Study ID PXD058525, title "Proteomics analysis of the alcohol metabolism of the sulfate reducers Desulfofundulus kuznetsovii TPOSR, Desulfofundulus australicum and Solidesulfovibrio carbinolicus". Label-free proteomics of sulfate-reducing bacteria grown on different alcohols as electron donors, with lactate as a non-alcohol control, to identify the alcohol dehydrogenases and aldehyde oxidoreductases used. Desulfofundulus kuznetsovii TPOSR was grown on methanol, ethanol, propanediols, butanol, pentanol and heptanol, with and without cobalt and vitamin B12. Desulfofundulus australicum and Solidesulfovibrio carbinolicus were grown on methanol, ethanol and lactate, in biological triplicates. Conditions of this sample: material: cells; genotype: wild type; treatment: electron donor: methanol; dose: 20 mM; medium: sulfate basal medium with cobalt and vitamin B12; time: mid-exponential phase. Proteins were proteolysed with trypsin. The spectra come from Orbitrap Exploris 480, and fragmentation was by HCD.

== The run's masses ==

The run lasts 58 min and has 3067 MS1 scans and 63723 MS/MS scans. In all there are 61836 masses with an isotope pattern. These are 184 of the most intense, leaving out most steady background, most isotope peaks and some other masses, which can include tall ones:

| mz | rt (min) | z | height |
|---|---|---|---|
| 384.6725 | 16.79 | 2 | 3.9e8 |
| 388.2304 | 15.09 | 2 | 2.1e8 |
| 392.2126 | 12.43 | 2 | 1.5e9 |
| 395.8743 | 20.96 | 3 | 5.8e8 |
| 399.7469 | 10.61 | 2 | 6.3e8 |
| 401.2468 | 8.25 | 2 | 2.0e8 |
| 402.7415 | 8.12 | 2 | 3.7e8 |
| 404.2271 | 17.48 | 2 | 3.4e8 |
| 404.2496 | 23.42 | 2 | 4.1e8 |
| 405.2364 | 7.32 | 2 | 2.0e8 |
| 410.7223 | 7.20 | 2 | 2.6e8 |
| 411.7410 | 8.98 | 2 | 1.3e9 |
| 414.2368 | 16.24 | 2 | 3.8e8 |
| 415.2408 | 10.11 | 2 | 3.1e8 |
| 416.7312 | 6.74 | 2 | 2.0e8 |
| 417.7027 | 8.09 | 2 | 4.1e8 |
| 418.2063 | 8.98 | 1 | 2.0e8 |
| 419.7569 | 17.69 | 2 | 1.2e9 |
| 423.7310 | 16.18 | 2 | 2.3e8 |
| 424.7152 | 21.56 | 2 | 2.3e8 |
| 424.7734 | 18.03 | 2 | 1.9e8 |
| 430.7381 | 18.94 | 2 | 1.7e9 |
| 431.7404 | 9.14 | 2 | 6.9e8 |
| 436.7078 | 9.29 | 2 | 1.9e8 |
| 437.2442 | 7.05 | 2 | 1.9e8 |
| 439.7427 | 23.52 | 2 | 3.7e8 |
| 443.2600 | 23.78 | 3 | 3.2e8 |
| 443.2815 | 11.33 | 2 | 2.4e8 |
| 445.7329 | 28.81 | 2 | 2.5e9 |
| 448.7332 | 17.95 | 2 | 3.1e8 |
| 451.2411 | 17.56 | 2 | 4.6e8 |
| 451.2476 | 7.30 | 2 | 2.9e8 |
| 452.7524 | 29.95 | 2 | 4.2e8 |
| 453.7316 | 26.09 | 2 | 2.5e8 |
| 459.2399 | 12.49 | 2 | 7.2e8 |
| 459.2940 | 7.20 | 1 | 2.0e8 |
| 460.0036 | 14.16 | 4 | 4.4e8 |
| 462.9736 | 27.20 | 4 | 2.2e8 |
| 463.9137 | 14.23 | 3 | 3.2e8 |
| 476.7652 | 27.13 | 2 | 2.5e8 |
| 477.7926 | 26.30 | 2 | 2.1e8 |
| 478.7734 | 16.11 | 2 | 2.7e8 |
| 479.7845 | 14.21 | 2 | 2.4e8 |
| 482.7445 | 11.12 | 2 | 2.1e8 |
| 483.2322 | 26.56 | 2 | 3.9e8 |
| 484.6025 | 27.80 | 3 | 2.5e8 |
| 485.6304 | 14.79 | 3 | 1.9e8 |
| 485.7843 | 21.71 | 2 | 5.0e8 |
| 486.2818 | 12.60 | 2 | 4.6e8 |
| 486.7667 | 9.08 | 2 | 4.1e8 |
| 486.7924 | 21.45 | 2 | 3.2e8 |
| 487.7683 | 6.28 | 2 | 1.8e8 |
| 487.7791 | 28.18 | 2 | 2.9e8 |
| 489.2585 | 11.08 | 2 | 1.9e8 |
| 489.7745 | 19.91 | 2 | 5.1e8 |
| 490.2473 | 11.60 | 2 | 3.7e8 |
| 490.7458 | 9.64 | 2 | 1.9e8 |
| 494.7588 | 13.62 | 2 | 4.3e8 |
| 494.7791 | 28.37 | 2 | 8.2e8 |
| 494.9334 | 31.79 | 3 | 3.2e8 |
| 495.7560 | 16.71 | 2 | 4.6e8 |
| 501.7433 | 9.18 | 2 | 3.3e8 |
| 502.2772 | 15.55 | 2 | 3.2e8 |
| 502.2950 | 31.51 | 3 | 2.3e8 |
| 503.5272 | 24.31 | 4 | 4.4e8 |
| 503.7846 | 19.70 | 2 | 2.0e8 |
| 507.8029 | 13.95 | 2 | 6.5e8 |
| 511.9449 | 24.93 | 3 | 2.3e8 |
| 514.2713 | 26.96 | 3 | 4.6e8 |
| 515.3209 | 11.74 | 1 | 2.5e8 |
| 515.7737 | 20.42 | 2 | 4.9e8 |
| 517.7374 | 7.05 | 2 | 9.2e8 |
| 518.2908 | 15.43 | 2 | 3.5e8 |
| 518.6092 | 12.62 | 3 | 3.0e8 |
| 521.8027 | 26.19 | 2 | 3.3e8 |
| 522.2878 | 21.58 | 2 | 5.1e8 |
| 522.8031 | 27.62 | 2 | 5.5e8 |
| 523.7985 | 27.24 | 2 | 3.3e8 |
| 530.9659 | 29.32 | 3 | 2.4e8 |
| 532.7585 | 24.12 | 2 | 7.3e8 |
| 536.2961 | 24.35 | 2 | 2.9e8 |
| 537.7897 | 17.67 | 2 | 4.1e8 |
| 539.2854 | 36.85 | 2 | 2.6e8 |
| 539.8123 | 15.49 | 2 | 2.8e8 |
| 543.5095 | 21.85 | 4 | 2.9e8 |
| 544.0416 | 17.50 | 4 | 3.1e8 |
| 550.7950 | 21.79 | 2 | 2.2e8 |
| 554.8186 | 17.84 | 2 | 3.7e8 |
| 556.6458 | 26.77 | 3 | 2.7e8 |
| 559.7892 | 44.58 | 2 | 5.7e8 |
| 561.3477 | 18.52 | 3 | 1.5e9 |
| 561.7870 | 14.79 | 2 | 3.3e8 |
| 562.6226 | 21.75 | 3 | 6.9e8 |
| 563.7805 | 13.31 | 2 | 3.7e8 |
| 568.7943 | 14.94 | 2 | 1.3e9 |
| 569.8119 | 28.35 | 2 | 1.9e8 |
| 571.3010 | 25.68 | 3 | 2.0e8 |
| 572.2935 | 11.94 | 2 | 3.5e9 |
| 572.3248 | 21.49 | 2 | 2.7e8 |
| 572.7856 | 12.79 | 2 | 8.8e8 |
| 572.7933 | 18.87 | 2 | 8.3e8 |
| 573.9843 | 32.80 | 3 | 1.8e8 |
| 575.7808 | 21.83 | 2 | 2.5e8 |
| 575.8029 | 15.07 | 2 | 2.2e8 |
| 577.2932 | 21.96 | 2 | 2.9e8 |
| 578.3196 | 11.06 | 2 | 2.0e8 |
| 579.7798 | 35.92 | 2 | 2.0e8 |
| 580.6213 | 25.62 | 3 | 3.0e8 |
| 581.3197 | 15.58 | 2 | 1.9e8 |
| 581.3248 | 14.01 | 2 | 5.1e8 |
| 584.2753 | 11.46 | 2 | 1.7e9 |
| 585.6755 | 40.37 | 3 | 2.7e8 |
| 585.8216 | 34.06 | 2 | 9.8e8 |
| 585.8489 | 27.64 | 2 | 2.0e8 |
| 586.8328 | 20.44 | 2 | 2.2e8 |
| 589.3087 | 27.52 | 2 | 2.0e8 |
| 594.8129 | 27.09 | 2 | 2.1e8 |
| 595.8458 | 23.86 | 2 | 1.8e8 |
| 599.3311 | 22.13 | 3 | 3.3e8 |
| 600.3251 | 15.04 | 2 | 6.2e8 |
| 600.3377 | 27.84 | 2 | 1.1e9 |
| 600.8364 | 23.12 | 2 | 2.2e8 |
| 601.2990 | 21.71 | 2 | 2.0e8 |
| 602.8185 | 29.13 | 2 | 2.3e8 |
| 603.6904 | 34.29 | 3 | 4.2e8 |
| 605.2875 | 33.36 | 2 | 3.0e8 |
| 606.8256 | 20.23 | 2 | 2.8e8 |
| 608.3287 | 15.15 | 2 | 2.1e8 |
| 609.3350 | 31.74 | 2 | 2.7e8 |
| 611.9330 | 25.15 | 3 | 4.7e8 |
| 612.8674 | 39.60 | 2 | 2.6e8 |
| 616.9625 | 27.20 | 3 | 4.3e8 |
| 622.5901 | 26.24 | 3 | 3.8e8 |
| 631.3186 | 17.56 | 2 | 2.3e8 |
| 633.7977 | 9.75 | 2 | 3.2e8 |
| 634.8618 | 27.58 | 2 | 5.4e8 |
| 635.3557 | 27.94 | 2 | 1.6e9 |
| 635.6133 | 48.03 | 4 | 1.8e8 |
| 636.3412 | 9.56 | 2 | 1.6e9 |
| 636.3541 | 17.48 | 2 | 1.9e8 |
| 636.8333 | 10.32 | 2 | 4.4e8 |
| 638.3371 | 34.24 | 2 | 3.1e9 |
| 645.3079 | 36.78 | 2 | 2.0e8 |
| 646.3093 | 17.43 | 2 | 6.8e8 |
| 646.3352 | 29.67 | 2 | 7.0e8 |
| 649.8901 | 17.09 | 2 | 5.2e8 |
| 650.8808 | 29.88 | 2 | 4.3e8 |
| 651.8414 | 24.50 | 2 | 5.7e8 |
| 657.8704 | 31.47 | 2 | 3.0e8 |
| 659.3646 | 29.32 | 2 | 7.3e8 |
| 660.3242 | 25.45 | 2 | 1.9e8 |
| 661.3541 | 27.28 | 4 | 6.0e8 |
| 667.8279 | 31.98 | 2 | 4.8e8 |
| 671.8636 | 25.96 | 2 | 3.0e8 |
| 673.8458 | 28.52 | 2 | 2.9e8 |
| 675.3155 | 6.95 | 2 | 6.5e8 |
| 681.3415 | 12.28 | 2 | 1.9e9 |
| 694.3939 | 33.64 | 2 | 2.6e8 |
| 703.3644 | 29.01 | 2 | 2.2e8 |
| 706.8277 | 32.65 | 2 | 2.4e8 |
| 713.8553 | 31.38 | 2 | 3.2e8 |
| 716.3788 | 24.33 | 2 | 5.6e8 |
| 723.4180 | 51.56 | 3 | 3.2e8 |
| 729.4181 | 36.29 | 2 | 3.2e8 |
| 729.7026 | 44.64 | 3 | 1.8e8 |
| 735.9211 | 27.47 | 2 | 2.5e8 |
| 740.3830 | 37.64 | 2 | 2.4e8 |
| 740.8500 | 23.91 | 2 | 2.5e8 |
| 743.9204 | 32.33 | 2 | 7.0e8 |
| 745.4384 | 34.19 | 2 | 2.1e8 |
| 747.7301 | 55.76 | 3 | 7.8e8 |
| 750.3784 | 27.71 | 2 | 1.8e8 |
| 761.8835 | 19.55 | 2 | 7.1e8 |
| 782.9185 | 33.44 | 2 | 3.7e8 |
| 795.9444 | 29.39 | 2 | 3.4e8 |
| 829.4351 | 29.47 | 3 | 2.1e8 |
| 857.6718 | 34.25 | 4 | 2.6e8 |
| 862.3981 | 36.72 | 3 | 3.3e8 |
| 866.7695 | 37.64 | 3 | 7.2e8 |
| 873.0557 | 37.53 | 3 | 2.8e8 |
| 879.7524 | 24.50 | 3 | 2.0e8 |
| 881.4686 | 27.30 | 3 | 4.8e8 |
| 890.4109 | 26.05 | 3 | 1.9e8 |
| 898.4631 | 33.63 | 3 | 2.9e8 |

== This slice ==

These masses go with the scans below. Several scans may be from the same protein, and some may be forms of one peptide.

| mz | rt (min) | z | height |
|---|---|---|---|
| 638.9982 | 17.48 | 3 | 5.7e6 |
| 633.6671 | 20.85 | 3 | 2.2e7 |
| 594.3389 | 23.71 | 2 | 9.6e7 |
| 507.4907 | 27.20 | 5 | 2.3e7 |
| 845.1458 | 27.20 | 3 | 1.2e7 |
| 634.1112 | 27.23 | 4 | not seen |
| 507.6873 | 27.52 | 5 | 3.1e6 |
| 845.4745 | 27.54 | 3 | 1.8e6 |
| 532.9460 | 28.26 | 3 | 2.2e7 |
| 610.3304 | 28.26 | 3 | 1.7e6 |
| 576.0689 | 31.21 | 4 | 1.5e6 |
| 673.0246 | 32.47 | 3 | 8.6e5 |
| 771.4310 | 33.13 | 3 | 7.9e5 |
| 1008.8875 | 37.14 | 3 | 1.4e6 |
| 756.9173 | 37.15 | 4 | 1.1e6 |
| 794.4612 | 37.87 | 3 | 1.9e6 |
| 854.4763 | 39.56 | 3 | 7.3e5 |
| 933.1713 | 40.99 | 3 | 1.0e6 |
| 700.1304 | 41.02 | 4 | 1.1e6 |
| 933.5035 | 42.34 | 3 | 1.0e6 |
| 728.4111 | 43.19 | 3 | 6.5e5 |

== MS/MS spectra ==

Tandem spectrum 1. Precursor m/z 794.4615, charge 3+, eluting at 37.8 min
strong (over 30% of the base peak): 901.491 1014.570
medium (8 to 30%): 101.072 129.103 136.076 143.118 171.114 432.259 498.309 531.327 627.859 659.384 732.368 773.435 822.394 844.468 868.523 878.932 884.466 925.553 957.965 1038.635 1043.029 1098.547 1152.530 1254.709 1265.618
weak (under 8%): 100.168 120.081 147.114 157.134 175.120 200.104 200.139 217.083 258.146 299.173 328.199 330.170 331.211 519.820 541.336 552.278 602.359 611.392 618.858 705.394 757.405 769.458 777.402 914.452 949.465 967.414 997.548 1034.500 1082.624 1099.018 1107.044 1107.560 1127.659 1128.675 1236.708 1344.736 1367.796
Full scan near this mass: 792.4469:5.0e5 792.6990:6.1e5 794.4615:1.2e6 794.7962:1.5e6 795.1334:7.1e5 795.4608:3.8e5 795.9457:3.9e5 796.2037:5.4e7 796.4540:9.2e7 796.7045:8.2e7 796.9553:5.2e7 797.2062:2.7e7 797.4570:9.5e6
Labelled peaks: 175.120 -> y1; 331.211 -> y3; 432.259 -> y4; 531.327 -> y5; 602.359 -> y6; 659.384 -> y7; 773.435 -> y8; 844.468 -> y9; 901.491 -> y10; 1014.570 -> y11; 1127.659 -> y12; 200.139 -> b2; 328.199 -> b4; 498.309 -> b6; 611.392 -> b7; 769.458 -> b9; 868.523 -> b10; 925.553 -> b11; 1038.635 -> b12; 519.820 -> b12++; 1254.709 -> b14; 627.859 -> b14++; 1367.796 -> b15; 884.466 -> y10-NH3; 997.548 -> y11-NH3; 1082.624 -> y24-H2O++; 1236.708 -> b14-H2O; 618.858 -> b14-H2O++; 143.118 -> internal AV-CO; 171.114 -> internal AV; 200.104 -> internal GAA; 217.083 -> internal SE; 258.146 -> internal TGV; 299.173 -> internal GAAV; 330.170 -> internal ISE
Assignment: AKGAAVLTGVGISEILGANGAVTGVR (prob. 99%)
From: Pyridine nucleotide-disulfide oxidoreductase (C3Y92_12115, A0A4P6HL50, Solidesulfovibrio carbinolicus)

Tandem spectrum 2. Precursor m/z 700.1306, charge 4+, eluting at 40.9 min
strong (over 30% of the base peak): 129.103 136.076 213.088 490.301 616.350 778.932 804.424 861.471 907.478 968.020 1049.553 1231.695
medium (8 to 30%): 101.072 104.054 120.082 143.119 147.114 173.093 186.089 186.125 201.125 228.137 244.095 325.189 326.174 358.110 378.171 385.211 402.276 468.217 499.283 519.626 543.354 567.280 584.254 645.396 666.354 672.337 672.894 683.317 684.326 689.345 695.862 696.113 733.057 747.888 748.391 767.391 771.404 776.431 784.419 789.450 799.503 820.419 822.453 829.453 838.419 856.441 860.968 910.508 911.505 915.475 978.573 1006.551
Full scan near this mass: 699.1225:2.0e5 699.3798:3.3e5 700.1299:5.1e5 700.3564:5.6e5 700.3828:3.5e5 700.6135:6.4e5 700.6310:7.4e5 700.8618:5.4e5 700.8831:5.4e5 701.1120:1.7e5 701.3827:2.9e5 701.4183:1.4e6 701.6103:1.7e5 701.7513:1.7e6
Labelled peaks: 147.114 -> y1; 543.354 -> y5; 799.503 -> y8; 1231.695 -> y12; 616.350 -> y12++; 672.894 -> y13++; 778.932 -> y15++; 519.626 -> y15+++; 822.453 -> y16++; 856.441 -> b9; 129.103 -> y1-H2O; 468.217 -> b5-H2O; 567.280 -> b6-H2O; 666.354 -> b7-H2O; 767.391 -> b8-H2O; 173.093 -> a2; 326.174 -> internal PDI; 385.211 -> internal GIDV; 104.054 -> M immonium; 120.082 -> F immonium
Assignment: EAGIDVVTALNASPDIPGFMGAKPIVSK (prob. 90%)
From: Pyridine nucleotide-disulfide oxidoreductase (C3Y92_12115, A0A4P6HL50, Solidesulfovibrio carbinolicus)
Likely co-fragmented peptide: QDMLNVYDVLLHDHVVMMKDAALK (4+), giving 244.095 -> b2; 402.276 -> y4; 645.396 -> y6; 907.478 -> y8; 1006.551 -> y9

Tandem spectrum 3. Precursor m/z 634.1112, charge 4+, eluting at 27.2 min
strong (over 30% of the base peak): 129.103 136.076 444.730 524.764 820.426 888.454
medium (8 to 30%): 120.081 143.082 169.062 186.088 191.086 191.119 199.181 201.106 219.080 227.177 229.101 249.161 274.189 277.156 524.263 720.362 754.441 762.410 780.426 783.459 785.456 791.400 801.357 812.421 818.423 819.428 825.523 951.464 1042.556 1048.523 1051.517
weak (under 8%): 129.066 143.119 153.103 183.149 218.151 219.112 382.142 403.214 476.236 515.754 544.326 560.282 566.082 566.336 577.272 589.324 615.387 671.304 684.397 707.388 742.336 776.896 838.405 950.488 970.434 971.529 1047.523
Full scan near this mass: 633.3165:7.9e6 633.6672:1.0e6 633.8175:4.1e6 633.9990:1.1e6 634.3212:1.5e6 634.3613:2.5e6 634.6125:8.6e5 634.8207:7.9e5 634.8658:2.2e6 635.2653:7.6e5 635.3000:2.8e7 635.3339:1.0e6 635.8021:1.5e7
Labelled peaks: 274.189 -> y2; 615.387 -> y5; 825.523 -> y7; 684.397 -> y18+++; 754.441 -> y20+++; 566.082 -> y20++++; 783.459 -> y21+++; 186.088 -> b2; 169.062 -> b2-NH3; 566.336 -> y20++++ M+1
Assignment: GQSPLAVKDRLDNGEKPLLLDVR (prob. 90%)
From: Pyridine nucleotide-disulfide oxidoreductase (C3Y92_12115, A0A4P6HL50, Solidesulfovibrio carbinolicus)

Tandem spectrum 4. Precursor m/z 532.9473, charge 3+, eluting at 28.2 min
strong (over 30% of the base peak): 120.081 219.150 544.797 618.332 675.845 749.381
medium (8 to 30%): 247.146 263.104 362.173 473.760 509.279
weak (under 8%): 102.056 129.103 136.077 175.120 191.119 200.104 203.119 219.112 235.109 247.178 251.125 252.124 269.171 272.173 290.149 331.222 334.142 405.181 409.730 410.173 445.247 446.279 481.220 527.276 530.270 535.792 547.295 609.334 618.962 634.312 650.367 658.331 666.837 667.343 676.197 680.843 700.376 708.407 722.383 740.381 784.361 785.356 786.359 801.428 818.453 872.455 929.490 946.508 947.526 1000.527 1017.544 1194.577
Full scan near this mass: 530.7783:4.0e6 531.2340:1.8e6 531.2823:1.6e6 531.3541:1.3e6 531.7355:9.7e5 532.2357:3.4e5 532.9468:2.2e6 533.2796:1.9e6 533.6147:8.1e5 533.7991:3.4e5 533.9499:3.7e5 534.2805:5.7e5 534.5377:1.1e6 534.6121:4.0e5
Labelled peaks: 175.120 -> y1; 331.222 -> y2; 547.295 -> y4; 818.453 -> y7; 409.730 -> y7++; 445.247 -> y8++; 946.508 -> y9; 473.760 -> y9++; 1017.544 -> y10; 509.279 -> y10++; 544.797 -> y11++; 618.332 -> y12++; 675.845 -> y13++; 749.381 -> y14++; 247.146 -> b2; 362.173 -> b3; 530.270 -> y4-NH3; 700.376 -> y6-NH3; 801.428 -> y7-NH3; 872.455 -> y8-NH3; 929.490 -> y9-NH3; 1000.527 -> y10-NH3; 535.792 -> y11-H2O++; 666.837 -> y13-H2O++; 740.381 -> y14-H2O++; 219.150 -> a2; 191.119 -> internal FA-CO; 200.104 -> internal AAG; 219.112 -> internal FA; 235.109 -> internal FD-CO; 263.104 -> internal FD; 290.149 -> internal FAA; 334.142 -> internal DFA; 405.181 -> internal DFAA; 410.173 -> internal FDF; 102.056 -> E immonium; 120.081 -> F immonium
Assignment: VFDFAAGATGLSERR (prob. 99%)
From: Pyridine nucleotide-disulfide oxidoreductase (C3Y92_12115, A0A4P6HL50, Solidesulfovibrio carbinolicus)

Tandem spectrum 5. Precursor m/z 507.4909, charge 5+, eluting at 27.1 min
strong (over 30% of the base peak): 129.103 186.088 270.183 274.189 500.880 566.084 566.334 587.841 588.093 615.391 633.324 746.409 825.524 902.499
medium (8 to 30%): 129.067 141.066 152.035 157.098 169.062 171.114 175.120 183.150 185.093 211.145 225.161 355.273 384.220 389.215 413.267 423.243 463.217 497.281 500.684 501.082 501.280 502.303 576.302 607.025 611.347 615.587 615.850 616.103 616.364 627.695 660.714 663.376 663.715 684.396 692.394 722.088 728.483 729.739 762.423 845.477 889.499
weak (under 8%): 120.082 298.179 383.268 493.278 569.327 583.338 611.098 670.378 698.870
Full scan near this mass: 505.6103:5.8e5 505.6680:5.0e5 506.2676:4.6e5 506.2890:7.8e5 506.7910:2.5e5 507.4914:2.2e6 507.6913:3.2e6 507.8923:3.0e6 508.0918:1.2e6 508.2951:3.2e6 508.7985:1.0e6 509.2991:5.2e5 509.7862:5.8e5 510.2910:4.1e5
The same neutral mass as scan 3, at another charge and at about the same time. Shared peaks include that scan's b2, y2, y5, y7 and y18+++.
Labelled peaks: 175.120 -> y1; 274.189 -> y2; 389.215 -> y3; 502.303 -> y4; 615.391 -> y5; 728.483 -> y6; 825.524 -> y7; 413.267 -> y7++; 627.695 -> y16+++; 660.714 -> y17+++; 684.396 -> y18+++; 722.088 -> y19+++; 186.088 -> b2; 583.338 -> b11++; 169.062 -> b2-NH3; 298.179 -> internal SPL
Assignment: GQSPLAVKDRLDNGEKPLLLDVR (prob. 99%)
From: Pyridine nucleotide-disulfide oxidoreductase (C3Y92_12115, A0A4P6HL50, Solidesulfovibrio carbinolicus)

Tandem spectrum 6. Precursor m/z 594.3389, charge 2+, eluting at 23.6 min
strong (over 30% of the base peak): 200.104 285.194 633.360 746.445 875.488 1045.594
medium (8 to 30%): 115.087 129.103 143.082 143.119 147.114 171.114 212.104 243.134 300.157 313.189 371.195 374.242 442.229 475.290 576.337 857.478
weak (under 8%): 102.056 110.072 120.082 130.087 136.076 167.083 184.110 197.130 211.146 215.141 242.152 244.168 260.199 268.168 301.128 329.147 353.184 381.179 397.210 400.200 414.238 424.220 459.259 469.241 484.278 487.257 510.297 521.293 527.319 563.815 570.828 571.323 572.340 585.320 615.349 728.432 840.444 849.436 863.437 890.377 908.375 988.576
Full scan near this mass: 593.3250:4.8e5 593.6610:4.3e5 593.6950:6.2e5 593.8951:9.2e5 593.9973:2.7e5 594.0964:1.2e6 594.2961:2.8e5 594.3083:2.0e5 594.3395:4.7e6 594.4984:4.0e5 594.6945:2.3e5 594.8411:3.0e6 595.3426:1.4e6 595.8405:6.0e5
Labelled peaks: 147.114 -> y1; 260.199 -> y2; 374.242 -> y4; 475.290 -> y5; 576.337 -> y6; 633.360 -> y7; 746.445 -> y8; 875.488 -> y9; 988.576 -> y10; 1045.594 -> y11; 143.082 -> b2; 200.104 -> b3; 313.189 -> b4; 442.229 -> b5; 129.103 -> y1-H2O; 130.087 -> y1-NH3; 615.349 -> y7-H2O; 728.432 -> y8-H2O; 857.478 -> y9-H2O; 424.220 -> b5-H2O; 115.087 -> a2; 285.194 -> a4; 414.238 -> a5; 143.119 -> internal GL-CO; 171.114 -> internal GL; 215.141 -> internal LE-CO; 242.152 -> internal AGL; 243.134 -> internal LE; 300.157 -> internal GLE; 371.195 -> internal AGLE; 102.056 -> E immonium
Assignment: AAGLELGTTGGIK (prob. 99%)
From: Pyridine nucleotide-disulfide oxidoreductase (C3Y92_12115, A0A4P6HL50, Solidesulfovibrio carbinolicus)

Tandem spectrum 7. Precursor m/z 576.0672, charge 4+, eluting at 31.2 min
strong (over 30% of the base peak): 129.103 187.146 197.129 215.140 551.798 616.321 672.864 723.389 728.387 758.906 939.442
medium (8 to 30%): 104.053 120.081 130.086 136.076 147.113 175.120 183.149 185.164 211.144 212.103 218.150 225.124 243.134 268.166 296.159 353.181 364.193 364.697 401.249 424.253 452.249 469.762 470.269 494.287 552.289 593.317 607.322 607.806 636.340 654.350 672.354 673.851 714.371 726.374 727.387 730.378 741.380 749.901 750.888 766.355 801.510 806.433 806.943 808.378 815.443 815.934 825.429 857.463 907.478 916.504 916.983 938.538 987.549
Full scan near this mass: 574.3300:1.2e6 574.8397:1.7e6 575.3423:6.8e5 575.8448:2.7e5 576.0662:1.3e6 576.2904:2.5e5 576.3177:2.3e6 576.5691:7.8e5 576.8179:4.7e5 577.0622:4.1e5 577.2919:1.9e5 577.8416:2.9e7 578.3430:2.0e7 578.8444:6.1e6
Labelled peaks: 147.113 -> y1; 218.150 -> y2; 401.249 -> y7++; 916.504 -> y8; 987.549 -> y9; 494.287 -> y9++; 551.798 -> y10++; 616.321 -> y11++; 672.864 -> y12++; 723.389 -> y13++; 758.906 -> y14++; 815.443 -> y15++; 243.134 -> b2; 470.269 -> b5; 672.354 -> b7; 129.103 -> y1-H2O; 130.086 -> y1-NH3; 607.322 -> y11-H2O++; 607.806 -> y11-NH3++; 714.371 -> y13-H2O++; 749.901 -> y14-H2O++; 806.433 -> y15-H2O++; 806.943 -> y15-NH3++; 857.463 -> y16-NH3++; 907.478 -> y17-H2O++; 225.124 -> b2-H2O; 296.159 -> b3-H2O; 353.181 -> b4-H2O; 452.249 -> b5-H2O; 654.350 -> b7-H2O; 215.140 -> a2
Assignment: ELAGVTTLATLEDADGLREKAK (prob. 99%)
From: Pyridine nucleotide-disulfide oxidoreductase (C3Y92_12115, A0A4P6HL50, Solidesulfovibrio carbinolicus)

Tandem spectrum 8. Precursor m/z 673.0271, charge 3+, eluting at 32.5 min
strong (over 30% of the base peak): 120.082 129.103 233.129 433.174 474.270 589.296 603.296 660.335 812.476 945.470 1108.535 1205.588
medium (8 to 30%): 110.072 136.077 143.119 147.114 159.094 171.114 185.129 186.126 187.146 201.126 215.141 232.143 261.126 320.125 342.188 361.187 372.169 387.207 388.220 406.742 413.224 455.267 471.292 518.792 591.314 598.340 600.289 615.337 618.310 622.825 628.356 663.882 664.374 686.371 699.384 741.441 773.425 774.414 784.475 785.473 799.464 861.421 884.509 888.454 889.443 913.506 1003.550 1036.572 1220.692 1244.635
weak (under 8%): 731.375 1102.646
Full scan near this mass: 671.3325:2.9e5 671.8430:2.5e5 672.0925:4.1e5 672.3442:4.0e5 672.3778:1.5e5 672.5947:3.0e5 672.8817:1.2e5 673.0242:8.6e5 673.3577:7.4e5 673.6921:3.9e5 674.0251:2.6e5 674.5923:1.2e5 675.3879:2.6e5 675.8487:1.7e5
Labelled peaks: 232.143 -> y2; 361.187 -> y3; 474.270 -> y4; 589.296 -> y5; 660.335 -> y6; 773.425 -> y7; 387.207 -> y7++; 888.454 -> y8; 945.470 -> y9; 1108.535 -> y10; 1205.588 -> y11; 603.296 -> y11++; 215.141 -> b2; 628.356 -> b6; 741.441 -> b7; 812.476 -> b8; 406.742 -> b8++; 455.267 -> b9++; 1244.635 -> b12; 622.825 -> b12++; 187.146 -> a2; 784.475 -> a8; 185.129 -> internal LA; 186.126 -> internal GK; 233.129 -> internal PY-CO; 261.126 -> internal PY; 342.188 -> internal PML; 413.224 -> internal PMLA; 433.174 -> internal PYGD; 136.077 -> Y immonium; 785.473 -> a8 M+1
Assignment: LTGKPMLAPYGDLAN[+0.9840]LEGR (prob. 99%)
From: Pyridine nucleotide-disulfide oxidoreductase (C3Y92_12115, A0A4P6HL50, Solidesulfovibrio carbinolicus)

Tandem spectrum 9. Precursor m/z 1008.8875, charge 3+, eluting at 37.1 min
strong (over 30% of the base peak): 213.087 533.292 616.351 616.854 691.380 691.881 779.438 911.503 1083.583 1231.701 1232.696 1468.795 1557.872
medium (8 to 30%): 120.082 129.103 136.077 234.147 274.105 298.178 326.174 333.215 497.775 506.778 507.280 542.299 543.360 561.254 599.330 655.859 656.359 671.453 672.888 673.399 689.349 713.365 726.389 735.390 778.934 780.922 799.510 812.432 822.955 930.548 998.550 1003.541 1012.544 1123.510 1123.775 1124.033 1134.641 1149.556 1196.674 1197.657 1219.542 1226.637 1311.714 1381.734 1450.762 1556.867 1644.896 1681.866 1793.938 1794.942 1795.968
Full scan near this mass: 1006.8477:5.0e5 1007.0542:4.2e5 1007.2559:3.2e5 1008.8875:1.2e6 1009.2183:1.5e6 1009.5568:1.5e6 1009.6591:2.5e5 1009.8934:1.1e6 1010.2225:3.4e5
Compared with scan 2, this peptide measures about 227.15 Da heavier. Recurring here: scan 2's y5, y8, y12, y12++, y13++ and y15++. Moved by the same mass: scan 2's b9 to 1083.583 (b11 here).
Labelled peaks: 234.147 -> y2; 333.215 -> y3; 543.360 -> y5; 671.453 -> y6; 799.510 -> y8; 930.548 -> y9; 1134.641 -> y11; 1231.701 -> y12; 616.351 -> y12++; 672.888 -> y13++; 1556.867 -> y15; 778.934 -> y15++; 713.365 -> b7; 812.432 -> b8; 911.503 -> b9; 1012.544 -> b10; 506.778 -> b10++; 1083.583 -> b11; 542.299 -> b11++; 1196.674 -> b12; 655.859 -> b13++; 1381.734 -> b14; 691.380 -> b14++; 1468.795 -> b15; 1793.938 -> b18; 129.103 -> y1-H2O; 998.550 -> y20-NH3++; 497.775 -> b10-H2O++; 533.292 -> b11-H2O++; 1450.762 -> b15-H2O; 726.389 -> b15-NH3++; 213.087 -> internal PD; 326.174 -> internal PDI; 561.254 -> internal PGFMGA; 120.082 -> F immonium; 616.854 -> y12++ M+1; 656.359 -> b13++ M+1; 691.881 -> b14++ M+1; 1232.696 -> y12 M+1; 1557.872 -> y15 M+1; 1794.942 -> b18 M+1
Assignment: AREAGIDVVTALNASPDIPGFMGAKPIVSK (prob. 99%)
From: Pyridine nucleotide-disulfide oxidoreductase (C3Y92_12115, A0A4P6HL50, Solidesulfovibrio carbinolicus)

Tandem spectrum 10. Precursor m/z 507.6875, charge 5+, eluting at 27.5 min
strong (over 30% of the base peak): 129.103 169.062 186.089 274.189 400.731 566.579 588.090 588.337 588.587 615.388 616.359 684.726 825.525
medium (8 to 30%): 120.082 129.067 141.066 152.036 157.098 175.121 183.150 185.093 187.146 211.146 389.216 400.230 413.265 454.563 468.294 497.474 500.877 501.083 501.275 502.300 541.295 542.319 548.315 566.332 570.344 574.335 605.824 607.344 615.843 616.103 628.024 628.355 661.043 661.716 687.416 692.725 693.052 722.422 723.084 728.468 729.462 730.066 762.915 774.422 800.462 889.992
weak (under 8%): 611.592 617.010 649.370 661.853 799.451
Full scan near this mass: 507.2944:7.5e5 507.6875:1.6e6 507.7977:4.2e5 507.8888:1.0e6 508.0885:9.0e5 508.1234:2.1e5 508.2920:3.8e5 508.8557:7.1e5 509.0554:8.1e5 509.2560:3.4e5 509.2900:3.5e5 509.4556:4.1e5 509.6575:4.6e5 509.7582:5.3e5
Relative to scan 5, this peptide measures about 0.98 Da heavier. Recurring here: that scan's y1, y2, y3, y4, y5, y6, y7 and y7++. Moved by the same mass, divided by the ion's charge: scan 5's y16+++ to 628.024, y17+++ to 661.043, y18+++ to 684.726, y19+++ to 722.422.
Labelled peaks: 175.121 -> y1; 274.189 -> y2; 389.216 -> y3; 502.300 -> y4; 615.388 -> y5; 728.468 -> y6; 825.525 -> y7; 413.265 -> y7++; 570.344 -> y10++; 628.024 -> y16+++; 661.043 -> y17+++; 684.726 -> y18+++; 722.422 -> y19+++; 186.089 -> b2; 169.062 -> b2-NH3; 574.335 -> b11-H2O++; 400.230 -> internal KDR; 628.355 -> y16+++ M+1
Assignment: GQSPLAVKDRLDN[+0.9840]GEKPLLLDVR (prob. 85%)
From: Pyridine nucleotide-disulfide oxidoreductase (C3Y92_12115, A0A4P6HL50, Solidesulfovibrio carbinolicus)

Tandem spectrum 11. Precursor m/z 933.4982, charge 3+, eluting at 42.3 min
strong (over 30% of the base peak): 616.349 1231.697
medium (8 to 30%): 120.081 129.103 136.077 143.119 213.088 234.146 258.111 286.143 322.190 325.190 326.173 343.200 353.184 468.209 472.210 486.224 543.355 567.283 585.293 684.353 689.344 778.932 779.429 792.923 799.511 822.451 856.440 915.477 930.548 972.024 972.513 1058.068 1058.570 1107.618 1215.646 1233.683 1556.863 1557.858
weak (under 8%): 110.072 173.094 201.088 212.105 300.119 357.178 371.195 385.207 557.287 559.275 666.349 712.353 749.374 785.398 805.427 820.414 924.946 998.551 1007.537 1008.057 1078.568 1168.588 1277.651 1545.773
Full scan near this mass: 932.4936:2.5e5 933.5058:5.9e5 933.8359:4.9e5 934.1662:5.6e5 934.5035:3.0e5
Relative to scan 2, this peptide measures about 0.98 Da heavier. Shared peaks include scan 2's b9, y5, y8, y12, y12++, y15++ and y16++.
Labelled peaks: 234.146 -> y2; 543.355 -> y5; 799.511 -> y8; 930.548 -> y9; 1231.697 -> y12; 616.349 -> y12++; 1556.863 -> y15; 778.932 -> y15++; 822.451 -> y16++; 915.477 -> y18++; 972.024 -> y19++; 1007.537 -> y20++; 1058.068 -> y21++; 1107.618 -> y22++; 201.088 -> b2; 258.111 -> b3; 371.195 -> b4; 486.224 -> b5; 585.293 -> b6; 684.353 -> b7; 785.398 -> b8; 856.440 -> b9; 129.103 -> y1-H2O; 998.551 -> y20-H2O++; 353.184 -> b4-H2O; 468.209 -> b5-H2O; 567.283 -> b6-H2O; 666.349 -> b7-H2O; 1168.588 -> b24-NH3++; 173.094 -> a2; 343.200 -> a4; 213.088 -> internal PD; 286.143 -> internal GID; 300.119 -> internal SPD; 326.173 -> internal PDI; 357.178 -> internal AGID; 120.081 -> F immonium; 779.429 -> y15++ M+1; 1058.570 -> y21++ M+1; 1557.858 -> y15 M+1
Assignment: EAGIDVVTALN[+0.9840]ASPDIPGFMGAKPIVSK (prob. 95%)
From: Pyridine nucleotide-disulfide oxidoreductase (C3Y92_12115, A0A4P6HL50, Solidesulfovibrio carbinolicus)

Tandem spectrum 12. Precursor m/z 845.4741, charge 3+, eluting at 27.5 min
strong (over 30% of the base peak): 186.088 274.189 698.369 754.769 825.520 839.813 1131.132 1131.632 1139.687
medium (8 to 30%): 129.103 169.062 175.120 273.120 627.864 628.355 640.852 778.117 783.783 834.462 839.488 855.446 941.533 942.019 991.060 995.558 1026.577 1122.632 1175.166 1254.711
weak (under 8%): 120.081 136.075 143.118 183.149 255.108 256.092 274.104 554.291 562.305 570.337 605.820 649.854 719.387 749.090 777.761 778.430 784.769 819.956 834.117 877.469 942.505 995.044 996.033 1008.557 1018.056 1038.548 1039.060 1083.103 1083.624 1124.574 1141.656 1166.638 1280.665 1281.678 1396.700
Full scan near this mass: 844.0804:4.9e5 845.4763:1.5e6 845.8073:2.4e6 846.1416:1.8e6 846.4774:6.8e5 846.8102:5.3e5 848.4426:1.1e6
The same neutral mass as scan 10, at another charge and at about the same time. The peaks in common include scan 10's b2, y1, y2, y7 and y10++.
Labelled peaks: 175.120 -> y1; 274.189 -> y2; 825.520 -> y7; 1139.687 -> y10; 570.337 -> y10++; 1254.711 -> y11; 627.864 -> y11++; 819.956 -> y14++; 877.469 -> y15++; 941.533 -> y16++; 991.060 -> y17++; 1026.577 -> y18++; 1083.103 -> y19++; 1131.632 -> y20++; 754.769 -> y20+++; 1175.166 -> y21++; 783.783 -> y21+++; 186.088 -> b2; 273.120 -> b3; 554.291 -> b6; 640.852 -> b12++; 698.369 -> b13++; 855.446 -> b16++; 1131.132 -> b21++; 1018.056 -> y18-NH3++; 1166.638 -> y21-NH3++; 169.062 -> b2-NH3; 255.108 -> b3-H2O; 256.092 -> b3-NH3; 1008.557 -> b19-NH3++
Assignment: GQSPLAVKDRLDN[+0.9840]GEKPLLLDVR (prob. 99%)
From: Pyridine nucleotide-disulfide oxidoreductase (C3Y92_12115, A0A4P6HL50, Solidesulfovibrio carbinolicus)

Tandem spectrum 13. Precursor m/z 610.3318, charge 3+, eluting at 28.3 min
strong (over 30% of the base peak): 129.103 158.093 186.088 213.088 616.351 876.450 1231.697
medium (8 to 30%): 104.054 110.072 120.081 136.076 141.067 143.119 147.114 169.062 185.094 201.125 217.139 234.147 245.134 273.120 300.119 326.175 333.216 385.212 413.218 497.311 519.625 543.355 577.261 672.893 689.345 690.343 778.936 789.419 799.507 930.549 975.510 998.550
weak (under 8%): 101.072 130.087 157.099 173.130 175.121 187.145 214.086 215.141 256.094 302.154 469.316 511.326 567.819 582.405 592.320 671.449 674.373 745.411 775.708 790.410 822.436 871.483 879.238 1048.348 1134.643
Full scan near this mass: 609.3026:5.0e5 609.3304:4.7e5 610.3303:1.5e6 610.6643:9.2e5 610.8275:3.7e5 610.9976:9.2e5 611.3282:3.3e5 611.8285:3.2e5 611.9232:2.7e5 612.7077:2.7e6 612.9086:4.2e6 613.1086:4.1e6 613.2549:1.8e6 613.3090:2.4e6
Against scan 2, this peptide measures about 968.52 Da lighter. Shared peaks include scan 2's y1, y5, y8, y12, y12++, y13++, y15++ and y15+++.
Labelled peaks: 147.114 -> y1; 234.147 -> y2; 333.216 -> y3; 543.355 -> y5; 671.449 -> y6; 799.507 -> y8; 930.549 -> y9; 1134.643 -> y11; 567.819 -> y11++; 1231.697 -> y12; 616.351 -> y12++; 672.893 -> y13++; 778.936 -> y15++; 519.625 -> y15+++; 186.088 -> b2; 273.120 -> b3; 129.103 -> y1-H2O; 130.087 -> y1-NH3; 215.141 -> y4-NH3++; 169.062 -> b2-NH3; 256.094 -> b3-NH3; 789.419 -> b16-H2O++; 158.093 -> a2; 157.099 -> internal SP-CO; 185.094 -> internal SP; 213.088 -> internal PD; 300.119 -> internal SPD; 302.154 -> internal PGF; 326.175 -> internal PDI; 104.054 -> M immonium; 120.081 -> F immonium
Assignment: NASPDIPGFMGAKPIVSK (prob. 99%)
From: Pyridine nucleotide-disulfide oxidoreductase (C3Y92_12115, A0A4P6HL50, Solidesulfovibrio carbinolicus)

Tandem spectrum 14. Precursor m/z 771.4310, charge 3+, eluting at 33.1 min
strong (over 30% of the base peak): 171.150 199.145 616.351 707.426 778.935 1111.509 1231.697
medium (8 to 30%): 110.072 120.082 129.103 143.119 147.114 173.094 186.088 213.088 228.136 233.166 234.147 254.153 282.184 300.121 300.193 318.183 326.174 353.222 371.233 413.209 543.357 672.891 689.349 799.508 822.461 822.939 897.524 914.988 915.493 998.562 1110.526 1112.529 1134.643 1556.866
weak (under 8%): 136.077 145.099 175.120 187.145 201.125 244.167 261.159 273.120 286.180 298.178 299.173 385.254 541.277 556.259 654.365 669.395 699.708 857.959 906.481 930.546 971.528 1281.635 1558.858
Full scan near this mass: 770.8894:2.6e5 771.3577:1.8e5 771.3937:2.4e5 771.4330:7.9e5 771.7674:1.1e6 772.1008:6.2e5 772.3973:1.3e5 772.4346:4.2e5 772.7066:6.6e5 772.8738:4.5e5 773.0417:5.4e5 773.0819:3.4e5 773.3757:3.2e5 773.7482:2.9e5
Compared with scan 13, the neutral mass is about 483.30 Da heavier. The peaks in common include that scan's y5, y8, y9, y11, y12, y12++, y13++ and y15++. Moved by the same mass: that scan's b2 to 669.395 (b7 here).
Labelled peaks: 147.114 -> y1; 234.147 -> y2; 543.357 -> y5; 799.508 -> y8; 930.546 -> y9; 1134.643 -> y11; 1231.697 -> y12; 616.351 -> y12++; 672.891 -> y13++; 1556.866 -> y15; 778.935 -> y15++; 822.461 -> y16++; 857.959 -> y17++; 914.988 -> y18++; 971.528 -> y19++; 199.145 -> b2; 300.193 -> b3; 371.233 -> b4; 669.395 -> b7; 129.103 -> y1-H2O; 906.481 -> y18-NH3++; 282.184 -> b3-H2O; 353.222 -> b4-H2O; 171.150 -> a2; 145.099 -> internal TA-CO; 173.094 -> internal TA; 186.088 -> internal NA; 201.125 -> internal VT; 213.088 -> internal PD; 228.136 -> internal LN; 273.120 -> internal NAS; 286.180 -> internal TAL; 299.173 -> internal ALN; 300.121 -> internal SPD; 326.174 -> internal PDI; 413.209 -> internal SPDI; 120.082 -> F immonium; 915.493 -> y18++ M+1
Assignment: VVTALNASPDIPGFMGAKPIVSK (prob. 99%)
From: Pyridine nucleotide-disulfide oxidoreductase (C3Y92_12115, A0A4P6HL50, Solidesulfovibrio carbinolicus)

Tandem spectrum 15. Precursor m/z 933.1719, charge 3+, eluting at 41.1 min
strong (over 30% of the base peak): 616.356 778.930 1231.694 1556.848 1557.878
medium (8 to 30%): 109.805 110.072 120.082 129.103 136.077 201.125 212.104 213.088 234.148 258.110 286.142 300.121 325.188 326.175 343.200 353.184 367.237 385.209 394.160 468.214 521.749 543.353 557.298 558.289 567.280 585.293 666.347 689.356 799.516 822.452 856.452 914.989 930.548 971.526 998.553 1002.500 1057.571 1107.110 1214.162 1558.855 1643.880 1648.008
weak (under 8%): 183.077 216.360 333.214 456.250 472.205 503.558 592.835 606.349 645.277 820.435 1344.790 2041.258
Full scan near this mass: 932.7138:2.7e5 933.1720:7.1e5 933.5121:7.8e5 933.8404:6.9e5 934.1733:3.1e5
Same neutral mass as scan 2, at another charge and at about the same time. Shared peaks include scan 2's b9, y5, y8, y12, y12++, y15++ and y16++.
Labelled peaks: 234.148 -> y2; 333.214 -> y3; 543.353 -> y5; 799.516 -> y8; 930.548 -> y9; 1231.694 -> y12; 616.356 -> y12++; 1344.790 -> y13; 1556.848 -> y15; 778.930 -> y15++; 1643.880 -> y16; 822.452 -> y16++; 914.989 -> y18++; 971.526 -> y19++; 1057.571 -> y21++; 1107.110 -> y22++; 1214.162 -> y24++; 258.110 -> b3; 585.293 -> b6; 856.452 -> b9; 129.103 -> y1-H2O; 998.553 -> y20-NH3++; 183.077 -> b2-H2O; 353.184 -> b4-H2O; 468.214 -> b5-H2O; 567.280 -> b6-H2O; 666.347 -> b7-H2O; 557.298 -> a6; 201.125 -> internal VT; 213.088 -> internal PD; 286.142 -> internal GID; 300.121 -> internal SPD; 326.175 -> internal PDI; 385.209 -> internal GIDV; 120.082 -> F immonium
Assignment: EAGIDVVTALNASPDIPGFMGAKPIVSK (prob. 99%)
From: Pyridine nucleotide-disulfide oxidoreductase (C3Y92_12115, A0A4P6HL50, Solidesulfovibrio carbinolicus)

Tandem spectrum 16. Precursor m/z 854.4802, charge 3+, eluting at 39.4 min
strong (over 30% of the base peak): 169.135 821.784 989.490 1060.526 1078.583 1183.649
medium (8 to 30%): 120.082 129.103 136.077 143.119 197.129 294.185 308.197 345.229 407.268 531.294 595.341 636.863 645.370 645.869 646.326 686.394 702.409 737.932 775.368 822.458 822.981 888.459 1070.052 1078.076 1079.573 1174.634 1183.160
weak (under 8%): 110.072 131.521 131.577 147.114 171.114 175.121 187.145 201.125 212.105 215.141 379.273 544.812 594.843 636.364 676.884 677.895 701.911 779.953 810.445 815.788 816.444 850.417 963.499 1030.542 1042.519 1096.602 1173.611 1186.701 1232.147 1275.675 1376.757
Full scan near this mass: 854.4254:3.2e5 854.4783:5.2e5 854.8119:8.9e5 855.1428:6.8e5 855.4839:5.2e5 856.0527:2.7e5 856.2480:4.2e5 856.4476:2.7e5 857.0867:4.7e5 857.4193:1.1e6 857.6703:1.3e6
Labelled peaks: 175.121 -> y1; 345.229 -> y3; 531.294 -> y5; 646.326 -> y6; 775.368 -> y7; 888.459 -> y8; 989.490 -> y9; 1060.526 -> y10; 1173.611 -> y11; 1078.076 -> y21++; 1183.160 -> y23++; 197.129 -> b2; 294.185 -> b3; 407.268 -> b4; 1186.701 -> b12; 1042.519 -> y10-H2O; 1174.634 -> y23-NH3++; 686.394 -> b14-NH3++; 169.135 -> a2; 379.273 -> a4; 308.197 -> internal PPI
Assignment: VPPIPGRELAGVTTLATLEDADGLR (prob. 90%)
From: Pyridine nucleotide-disulfide oxidoreductase (C3Y92_12115, A0A4P6HL50, Solidesulfovibrio carbinolicus)

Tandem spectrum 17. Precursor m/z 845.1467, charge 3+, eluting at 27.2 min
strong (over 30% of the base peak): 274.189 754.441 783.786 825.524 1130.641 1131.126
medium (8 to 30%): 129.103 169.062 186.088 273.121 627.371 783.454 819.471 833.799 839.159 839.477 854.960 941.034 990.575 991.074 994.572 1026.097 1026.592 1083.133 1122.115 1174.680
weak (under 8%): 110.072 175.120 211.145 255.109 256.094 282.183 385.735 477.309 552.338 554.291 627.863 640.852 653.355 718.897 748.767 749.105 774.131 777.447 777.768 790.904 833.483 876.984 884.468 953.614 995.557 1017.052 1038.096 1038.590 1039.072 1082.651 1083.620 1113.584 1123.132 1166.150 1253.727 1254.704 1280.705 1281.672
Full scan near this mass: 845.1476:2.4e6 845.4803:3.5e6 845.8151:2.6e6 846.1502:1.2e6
The same neutral mass as scan 5, in a different charge state and at about the same time. The peaks in common include that scan's b2, y1, y2 and y7.
Labelled peaks: 175.120 -> y1; 274.189 -> y2; 825.524 -> y7; 953.614 -> y8; 477.309 -> y8++; 1082.651 -> y9; 1253.727 -> y11; 627.371 -> y11++; 819.471 -> y14++; 876.984 -> y15++; 941.034 -> y16++; 990.575 -> y17++; 1026.097 -> y18++; 754.441 -> y20+++; 1174.680 -> y21++; 783.454 -> y21+++; 186.088 -> b2; 273.121 -> b3; 554.291 -> b6; 653.355 -> b7; 1280.705 -> b12; 640.852 -> b12++; 790.904 -> b15++; 854.960 -> b16++; 1130.641 -> b21++; 1166.150 -> y21-NH3++; 169.062 -> b2-NH3; 255.109 -> b3-H2O; 256.094 -> b3-NH3; 1122.115 -> b21-NH3++; 839.477 -> precursor-NH3+++; 211.145 -> internal PL; 282.183 -> internal PLA; 552.338 -> internal PLLLD; 783.786 -> y21+++ M+1; 991.074 -> y17++ M+1; 1026.592 -> y18++ M+1
Assignment: GQSPLAVKDRLDNGEKPLLLDVR (prob. 99%)
From: Pyridine nucleotide-disulfide oxidoreductase (C3Y92_12115, A0A4P6HL50, Solidesulfovibrio carbinolicus)

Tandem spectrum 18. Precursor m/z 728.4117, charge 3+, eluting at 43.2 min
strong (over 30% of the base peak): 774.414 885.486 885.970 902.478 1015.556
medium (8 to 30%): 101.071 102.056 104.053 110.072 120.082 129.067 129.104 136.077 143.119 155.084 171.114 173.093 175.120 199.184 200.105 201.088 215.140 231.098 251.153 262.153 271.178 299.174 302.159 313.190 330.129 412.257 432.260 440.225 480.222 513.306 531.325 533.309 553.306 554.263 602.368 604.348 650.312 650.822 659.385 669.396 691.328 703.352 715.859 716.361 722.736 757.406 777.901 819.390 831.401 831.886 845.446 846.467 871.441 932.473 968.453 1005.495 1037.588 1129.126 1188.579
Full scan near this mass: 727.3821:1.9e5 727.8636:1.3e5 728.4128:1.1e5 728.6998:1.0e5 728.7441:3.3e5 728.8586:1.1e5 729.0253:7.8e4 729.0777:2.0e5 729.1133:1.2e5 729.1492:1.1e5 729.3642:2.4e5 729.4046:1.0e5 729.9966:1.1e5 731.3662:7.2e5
Relative to scan 1, the neutral mass is about 198.15 Da lighter. Shared peaks include that scan's y1, y4, y5, y6 and y7.
Labelled peaks: 175.120 -> y1; 432.260 -> y4; 531.325 -> y5; 602.368 -> y6; 659.385 -> y7; 774.414 -> y8; 845.446 -> y9; 902.478 -> y10; 1015.556 -> y11; 129.067 -> b2; 200.105 -> b3; 299.174 -> b4; 412.257 -> b5; 513.306 -> b6; 669.396 -> b8; 101.071 -> a2; 271.178 -> a4; 722.736 -> precursor-NH3+++; 102.056 -> E immonium
Assignment: GAAVLTGVGISEILGAN[+0.9840]GAVTGVR (prob. 99%)
From: Pyridine nucleotide-disulfide oxidoreductase (C3Y92_12115, A0A4P6HL50, Solidesulfovibrio carbinolicus)

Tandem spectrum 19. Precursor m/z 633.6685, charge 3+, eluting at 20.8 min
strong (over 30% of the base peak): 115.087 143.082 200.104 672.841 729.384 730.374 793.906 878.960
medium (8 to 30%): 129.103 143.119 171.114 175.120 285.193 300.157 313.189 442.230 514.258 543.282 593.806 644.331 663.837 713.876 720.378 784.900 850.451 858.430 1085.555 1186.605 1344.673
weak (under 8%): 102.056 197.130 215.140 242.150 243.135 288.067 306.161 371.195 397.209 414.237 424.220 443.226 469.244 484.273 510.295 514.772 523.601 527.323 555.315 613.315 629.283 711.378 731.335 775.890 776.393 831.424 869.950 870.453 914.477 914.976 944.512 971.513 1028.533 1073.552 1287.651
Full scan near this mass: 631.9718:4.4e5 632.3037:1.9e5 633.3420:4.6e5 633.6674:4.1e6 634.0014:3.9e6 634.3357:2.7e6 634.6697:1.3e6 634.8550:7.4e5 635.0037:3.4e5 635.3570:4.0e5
Against scan 6, this peptide measures about 711.32 Da heavier. The peaks in common include scan 6's b2, b3, b4 and b5. Moved by the same mass: that scan's y1 to 858.430 (y7 here), y2 to 971.513 (y8 here), y4 to 1085.555 (y10 here), y5 to 1186.605 (y11 here), y6 to 1287.651 (y12 here).
Labelled peaks: 175.120 -> y1; 306.161 -> y2; 514.258 -> y4; 629.283 -> y5; 858.430 -> y7; 971.513 -> y8; 1028.533 -> y9; 514.772 -> y9++; 1085.555 -> y10; 543.282 -> y10++; 1186.605 -> y11; 593.806 -> y11++; 1287.651 -> y12; 644.331 -> y12++; 1344.673 -> y13; 672.841 -> y13++; 729.384 -> y14++; 793.906 -> y15++; 850.451 -> y16++; 878.960 -> y17++; 914.477 -> y18++; 143.082 -> b2; 200.104 -> b3; 313.189 -> b4; 442.230 -> b5; 555.315 -> b6; 663.837 -> y13-H2O++; 784.900 -> y15-H2O++; 869.950 -> y17-H2O++; 870.453 -> y17-NH3++; 424.220 -> b5-H2O; 720.378 -> b16-NH3++; 115.087 -> a2; 285.193 -> a4; 414.237 -> a5; 527.323 -> a6; 143.119 -> internal GL-CO; 171.114 -> internal GL; 215.140 -> internal LE-CO; 242.150 -> internal AGL; 243.135 -> internal LE; 300.157 -> internal GLE; 371.195 -> internal AGLE; 102.056 -> E immonium; 914.976 -> y18++ M+1
Assignment: AAGLELGTTGGIKTDAHMR (prob. 99%)
From: Pyridine nucleotide-disulfide oxidoreductase (C3Y92_12115, A0A4P6HL50, Solidesulfovibrio carbinolicus)

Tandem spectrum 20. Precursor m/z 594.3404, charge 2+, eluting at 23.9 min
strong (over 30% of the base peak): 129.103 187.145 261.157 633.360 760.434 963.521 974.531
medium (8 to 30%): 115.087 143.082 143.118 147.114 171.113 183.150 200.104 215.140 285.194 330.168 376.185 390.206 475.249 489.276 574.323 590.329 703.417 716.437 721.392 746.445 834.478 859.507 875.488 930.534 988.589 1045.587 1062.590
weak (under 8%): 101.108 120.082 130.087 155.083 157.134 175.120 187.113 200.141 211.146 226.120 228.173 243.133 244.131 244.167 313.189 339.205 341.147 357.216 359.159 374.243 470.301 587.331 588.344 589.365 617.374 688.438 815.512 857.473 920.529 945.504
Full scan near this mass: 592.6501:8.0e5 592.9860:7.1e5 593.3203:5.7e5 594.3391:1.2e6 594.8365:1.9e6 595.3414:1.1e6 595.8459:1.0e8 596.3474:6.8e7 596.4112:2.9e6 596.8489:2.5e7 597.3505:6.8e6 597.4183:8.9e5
The same precursor as scan 6 and at about the same time. Recurring here: that scan's b3, b4, y1, y4, y7, y8, y9 and y11.
Labelled peaks: 147.114 -> y1; 374.243 -> y4; 633.360 -> y7; 746.445 -> y8; 875.488 -> y9; 1045.587 -> y11; 143.082 -> b2; 200.104 -> b3; 313.189 -> b4; 129.103 -> y1-H2O; 130.087 -> y1-NH3; 357.216 -> y4-NH3; 857.473 -> y9-H2O; 115.087 -> a2; 285.194 -> a4; 101.108 -> K immonium
Assignment: AAGLELGTTGGIK (prob. 99%)
From: Pyridine nucleotide-disulfide oxidoreductase (C3Y92_12115, A0A4P6HL50, Solidesulfovibrio carbinolicus)

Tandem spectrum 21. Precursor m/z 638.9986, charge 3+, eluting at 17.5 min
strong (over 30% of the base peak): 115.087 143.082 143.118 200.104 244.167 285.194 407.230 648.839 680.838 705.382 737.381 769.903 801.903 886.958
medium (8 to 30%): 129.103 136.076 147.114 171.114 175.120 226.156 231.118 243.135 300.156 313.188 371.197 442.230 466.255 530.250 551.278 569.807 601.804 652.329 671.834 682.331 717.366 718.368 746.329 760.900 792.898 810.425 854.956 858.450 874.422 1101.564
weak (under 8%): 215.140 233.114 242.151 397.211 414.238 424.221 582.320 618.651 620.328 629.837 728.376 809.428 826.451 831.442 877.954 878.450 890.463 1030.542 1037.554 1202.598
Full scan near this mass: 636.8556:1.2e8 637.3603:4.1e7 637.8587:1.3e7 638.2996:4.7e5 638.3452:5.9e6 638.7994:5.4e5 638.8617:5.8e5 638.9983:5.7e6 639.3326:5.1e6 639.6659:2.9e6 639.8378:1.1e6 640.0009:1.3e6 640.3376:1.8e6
Compared with scan 19, the neutral mass is about 15.99 Da heavier. Recurring here: scan 19's b2, b3, b4, b5 and y1. Moved by the same mass, divided by the ion's charge: scan 19's y4 to 530.250, y7 to 874.422, y10++ to 551.278, y11 to 1202.598, y11++ to 601.804.
Labelled peaks: 175.120 -> y1; 530.250 -> y4; 746.329 -> y6; 874.422 -> y7; 551.278 -> y10++; 1202.598 -> y11; 601.804 -> y11++; 652.329 -> y12++; 680.838 -> y13++; 737.381 -> y14++; 801.903 -> y15++; 858.450 -> y16++; 886.958 -> y17++; 143.082 -> b2; 200.104 -> b3; 313.188 -> b4; 442.230 -> b5; 466.255 -> y4-CH4SO; 682.331 -> y6-CH4SO; 810.425 -> y7-CH4SO; 1037.554 -> y10-CH4SO; 569.807 -> y11-CH4SO++; 620.328 -> y12-CH4SO++; 648.839 -> y13-CH4SO++; 671.834 -> y13-H2O++; 705.382 -> y14-CH4SO++; 728.376 -> y14-H2O++; 769.903 -> y15-CH4SO++; 792.898 -> y15-H2O++; 826.451 -> y16-CH4SO++; 854.956 -> y17-CH4SO++; 877.954 -> y17-H2O++; 878.450 -> y17-NH3++; 424.221 -> b5-H2O; 115.087 -> a2; 285.194 -> a4; 414.238 -> a5; 143.118 -> internal GL-CO; 171.114 -> internal GL; 215.140 -> internal LE-CO; 242.151 -> internal AGL; 243.135 -> internal LE; 300.156 -> internal GLE; 371.197 -> internal AGLE
Assignment: AAGLELGTTGGIKTDAHM[+15.9949]R (prob. 99%)
From: Pyridine nucleotide-disulfide oxidoreductase (C3Y92_12115, A0A4P6HL50, Solidesulfovibrio carbinolicus)

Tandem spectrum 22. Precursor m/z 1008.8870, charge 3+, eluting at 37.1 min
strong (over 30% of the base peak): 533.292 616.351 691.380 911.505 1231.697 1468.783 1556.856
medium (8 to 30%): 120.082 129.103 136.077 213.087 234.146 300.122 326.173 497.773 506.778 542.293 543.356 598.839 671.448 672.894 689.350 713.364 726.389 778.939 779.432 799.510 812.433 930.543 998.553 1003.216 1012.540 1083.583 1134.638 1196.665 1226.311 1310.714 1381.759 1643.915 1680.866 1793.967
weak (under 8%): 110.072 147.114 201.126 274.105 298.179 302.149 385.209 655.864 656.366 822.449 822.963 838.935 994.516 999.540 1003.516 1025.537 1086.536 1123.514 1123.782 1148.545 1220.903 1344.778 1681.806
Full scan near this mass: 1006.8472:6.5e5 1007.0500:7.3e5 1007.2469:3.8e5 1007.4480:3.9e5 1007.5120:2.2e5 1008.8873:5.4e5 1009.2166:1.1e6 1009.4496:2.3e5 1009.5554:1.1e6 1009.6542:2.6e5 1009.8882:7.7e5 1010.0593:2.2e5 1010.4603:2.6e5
The same precursor as scan 9 and at about the same time. The peaks in common include scan 9's y8, y9, y11, y12, y12++, y13++, y15 and y15++.
Labelled peaks: 147.114 -> y1; 234.146 -> y2; 543.356 -> y5; 671.448 -> y6; 799.510 -> y8; 930.543 -> y9; 1134.638 -> y11; 1231.697 -> y12; 616.351 -> y12++; 1344.778 -> y13; 672.894 -> y13++; 1556.856 -> y15; 778.939 -> y15++; 1643.915 -> y16; 822.449 -> y16++; 713.364 -> b7; 812.433 -> b8; 911.505 -> b9; 1012.540 -> b10; 506.778 -> b10++; 1083.583 -> b11; 542.293 -> b11++; 1196.665 -> b12; 598.839 -> b12++; 1310.714 -> b13; 655.864 -> b13++; 1381.759 -> b14; 691.380 -> b14++; 1468.783 -> b15; 1680.866 -> b17; 1793.967 -> b18; 129.103 -> y1-H2O; 998.553 -> y20-NH3++; 497.773 -> b10-H2O++; 533.292 -> b11-H2O++; 726.389 -> b15-NH3++; 1003.216 -> precursor-NH3+++; 201.126 -> internal VT; 213.087 -> internal PD; 300.122 -> internal SPD; 302.149 -> internal PGF; 326.173 -> internal PDI; 385.209 -> internal GIDV; 120.082 -> F immonium; 656.366 -> b13++ M+1
Assignment: AREAGIDVVTALNASPDIPGFMGAKPIVSK (prob. 99%)
From: Pyridine nucleotide-disulfide oxidoreductase (C3Y92_12115, A0A4P6HL50, Solidesulfovibrio carbinolicus)

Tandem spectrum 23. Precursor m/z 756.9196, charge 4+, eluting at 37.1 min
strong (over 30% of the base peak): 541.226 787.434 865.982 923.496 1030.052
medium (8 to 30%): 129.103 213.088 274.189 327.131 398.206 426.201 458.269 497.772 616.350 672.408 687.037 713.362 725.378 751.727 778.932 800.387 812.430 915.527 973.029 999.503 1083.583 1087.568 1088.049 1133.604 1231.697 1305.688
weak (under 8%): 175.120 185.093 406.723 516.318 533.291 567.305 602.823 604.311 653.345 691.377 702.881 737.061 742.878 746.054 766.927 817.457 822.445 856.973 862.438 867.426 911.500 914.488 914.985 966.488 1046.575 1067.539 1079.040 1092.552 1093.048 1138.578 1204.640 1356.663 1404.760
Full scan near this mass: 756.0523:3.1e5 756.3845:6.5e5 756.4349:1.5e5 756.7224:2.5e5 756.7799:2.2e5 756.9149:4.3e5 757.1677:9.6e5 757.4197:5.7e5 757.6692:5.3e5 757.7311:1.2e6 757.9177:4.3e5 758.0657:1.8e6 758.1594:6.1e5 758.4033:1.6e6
Same neutral mass as scan 9, at another charge and at about the same time. Recurring here: scan 9's b7, b8, b9, b11, b14++, y12, y12++ and y15++.
Labelled peaks: 1231.697 -> y12; 616.350 -> y12++; 778.932 -> y15++; 822.445 -> y16++; 914.985 -> y18++; 713.362 -> b7; 812.430 -> b8; 406.723 -> b8++; 911.500 -> b9; 1083.583 -> b11; 691.377 -> b14++; 129.103 -> y1-H2O; 398.206 -> b8-NH3++; 497.772 -> b10-H2O++; 533.291 -> b11-H2O++
Assignment: AREAGIDVVTALNASPDIPGFMGAKPIVSK (prob. 90%)
From: Pyridine nucleotide-disulfide oxidoreductase (C3Y92_12115, A0A4P6HL50, Solidesulfovibrio carbinolicus)

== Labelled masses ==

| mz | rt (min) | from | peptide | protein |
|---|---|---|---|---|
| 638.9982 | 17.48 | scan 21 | AAGLELGTTGGIKTDAHM[+15.9949]R | Pyridine nucleotide-disulfide oxidoreductase (A0A4P6HL50) |
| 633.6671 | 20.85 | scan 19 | AAGLELGTTGGIKTDAHMR | Pyridine nucleotide-disulfide oxidoreductase (A0A4P6HL50) |
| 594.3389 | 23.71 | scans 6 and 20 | AAGLELGTTGGIK | Pyridine nucleotide-disulfide oxidoreductase (A0A4P6HL50) |
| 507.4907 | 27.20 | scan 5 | GQSPLAVKDRLDNGEKPLLLDVR | Pyridine nucleotide-disulfide oxidoreductase (A0A4P6HL50) |
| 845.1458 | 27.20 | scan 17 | GQSPLAVKDRLDNGEKPLLLDVR | Pyridine nucleotide-disulfide oxidoreductase (A0A4P6HL50) |
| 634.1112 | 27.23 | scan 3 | GQSPLAVKDRLDNGEKPLLLDVR | Pyridine nucleotide-disulfide oxidoreductase (A0A4P6HL50) |
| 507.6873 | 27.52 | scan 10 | GQSPLAVKDRLDN[+0.9840]GEKPLLLDVR | Pyridine nucleotide-disulfide oxidoreductase (A0A4P6HL50) |
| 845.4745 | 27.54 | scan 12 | GQSPLAVKDRLDN[+0.9840]GEKPLLLDVR | Pyridine nucleotide-disulfide oxidoreductase (A0A4P6HL50) |
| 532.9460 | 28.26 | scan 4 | VFDFAAGATGLSERR | Pyridine nucleotide-disulfide oxidoreductase (A0A4P6HL50) |
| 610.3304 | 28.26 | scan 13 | NASPDIPGFMGAKPIVSK | Pyridine nucleotide-disulfide oxidoreductase (A0A4P6HL50) |
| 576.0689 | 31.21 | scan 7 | ELAGVTTLATLEDADGLREKAK | Pyridine nucleotide-disulfide oxidoreductase (A0A4P6HL50) |
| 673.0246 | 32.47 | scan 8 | LTGKPMLAPYGDLAN[+0.9840]LEGR | Pyridine nucleotide-disulfide oxidoreductase (A0A4P6HL50) |
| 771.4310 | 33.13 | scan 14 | VVTALNASPDIPGFMGAKPIVSK | Pyridine nucleotide-disulfide oxidoreductase (A0A4P6HL50) |
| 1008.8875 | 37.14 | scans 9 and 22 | AREAGIDVVTALNASPDIPGFMGAKPIVSK | Pyridine nucleotide-disulfide oxidoreductase (A0A4P6HL50) |
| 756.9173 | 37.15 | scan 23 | AREAGIDVVTALNASPDIPGFMGAKPIVSK | Pyridine nucleotide-disulfide oxidoreductase (A0A4P6HL50) |
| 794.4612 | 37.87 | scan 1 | AKGAAVLTGVGISEILGANGAVTGVR | Pyridine nucleotide-disulfide oxidoreductase (A0A4P6HL50) |
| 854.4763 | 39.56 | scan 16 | VPPIPGRELAGVTTLATLEDADGLR | Pyridine nucleotide-disulfide oxidoreductase (A0A4P6HL50) |
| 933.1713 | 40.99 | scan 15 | EAGIDVVTALNASPDIPGFMGAKPIVSK | Pyridine nucleotide-disulfide oxidoreductase (A0A4P6HL50) |
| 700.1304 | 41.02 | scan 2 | EAGIDVVTALNASPDIPGFMGAKPIVSK | Pyridine nucleotide-disulfide oxidoreductase (A0A4P6HL50) |
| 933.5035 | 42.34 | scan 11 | EAGIDVVTALN[+0.9840]ASPDIPGFMGAKPIVSK | Pyridine nucleotide-disulfide oxidoreductase (A0A4P6HL50) |
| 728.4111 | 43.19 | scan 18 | GAAVLTGVGISEILGAN[+0.9840]GAVTGVR | Pyridine nucleotide-disulfide oxidoreductase (A0A4P6HL50) |

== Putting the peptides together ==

- Scans 1, 2, 3, 4, 5, 6, 7, 8, 9, 10, 11, 12, 13, 14, 15, 16, 17, 18, 19, 20, 21, 22 and 23: 13 peptides of Pyridine nucleotide-disulfide oxidoreductase (C3Y92_12115, A0A4P6HL50, Solidesulfovibrio carbinolicus). These scans cover residues 127-155, 212-237, 264-282, 301-319, 344-388 and 464-486 of its 564 residues.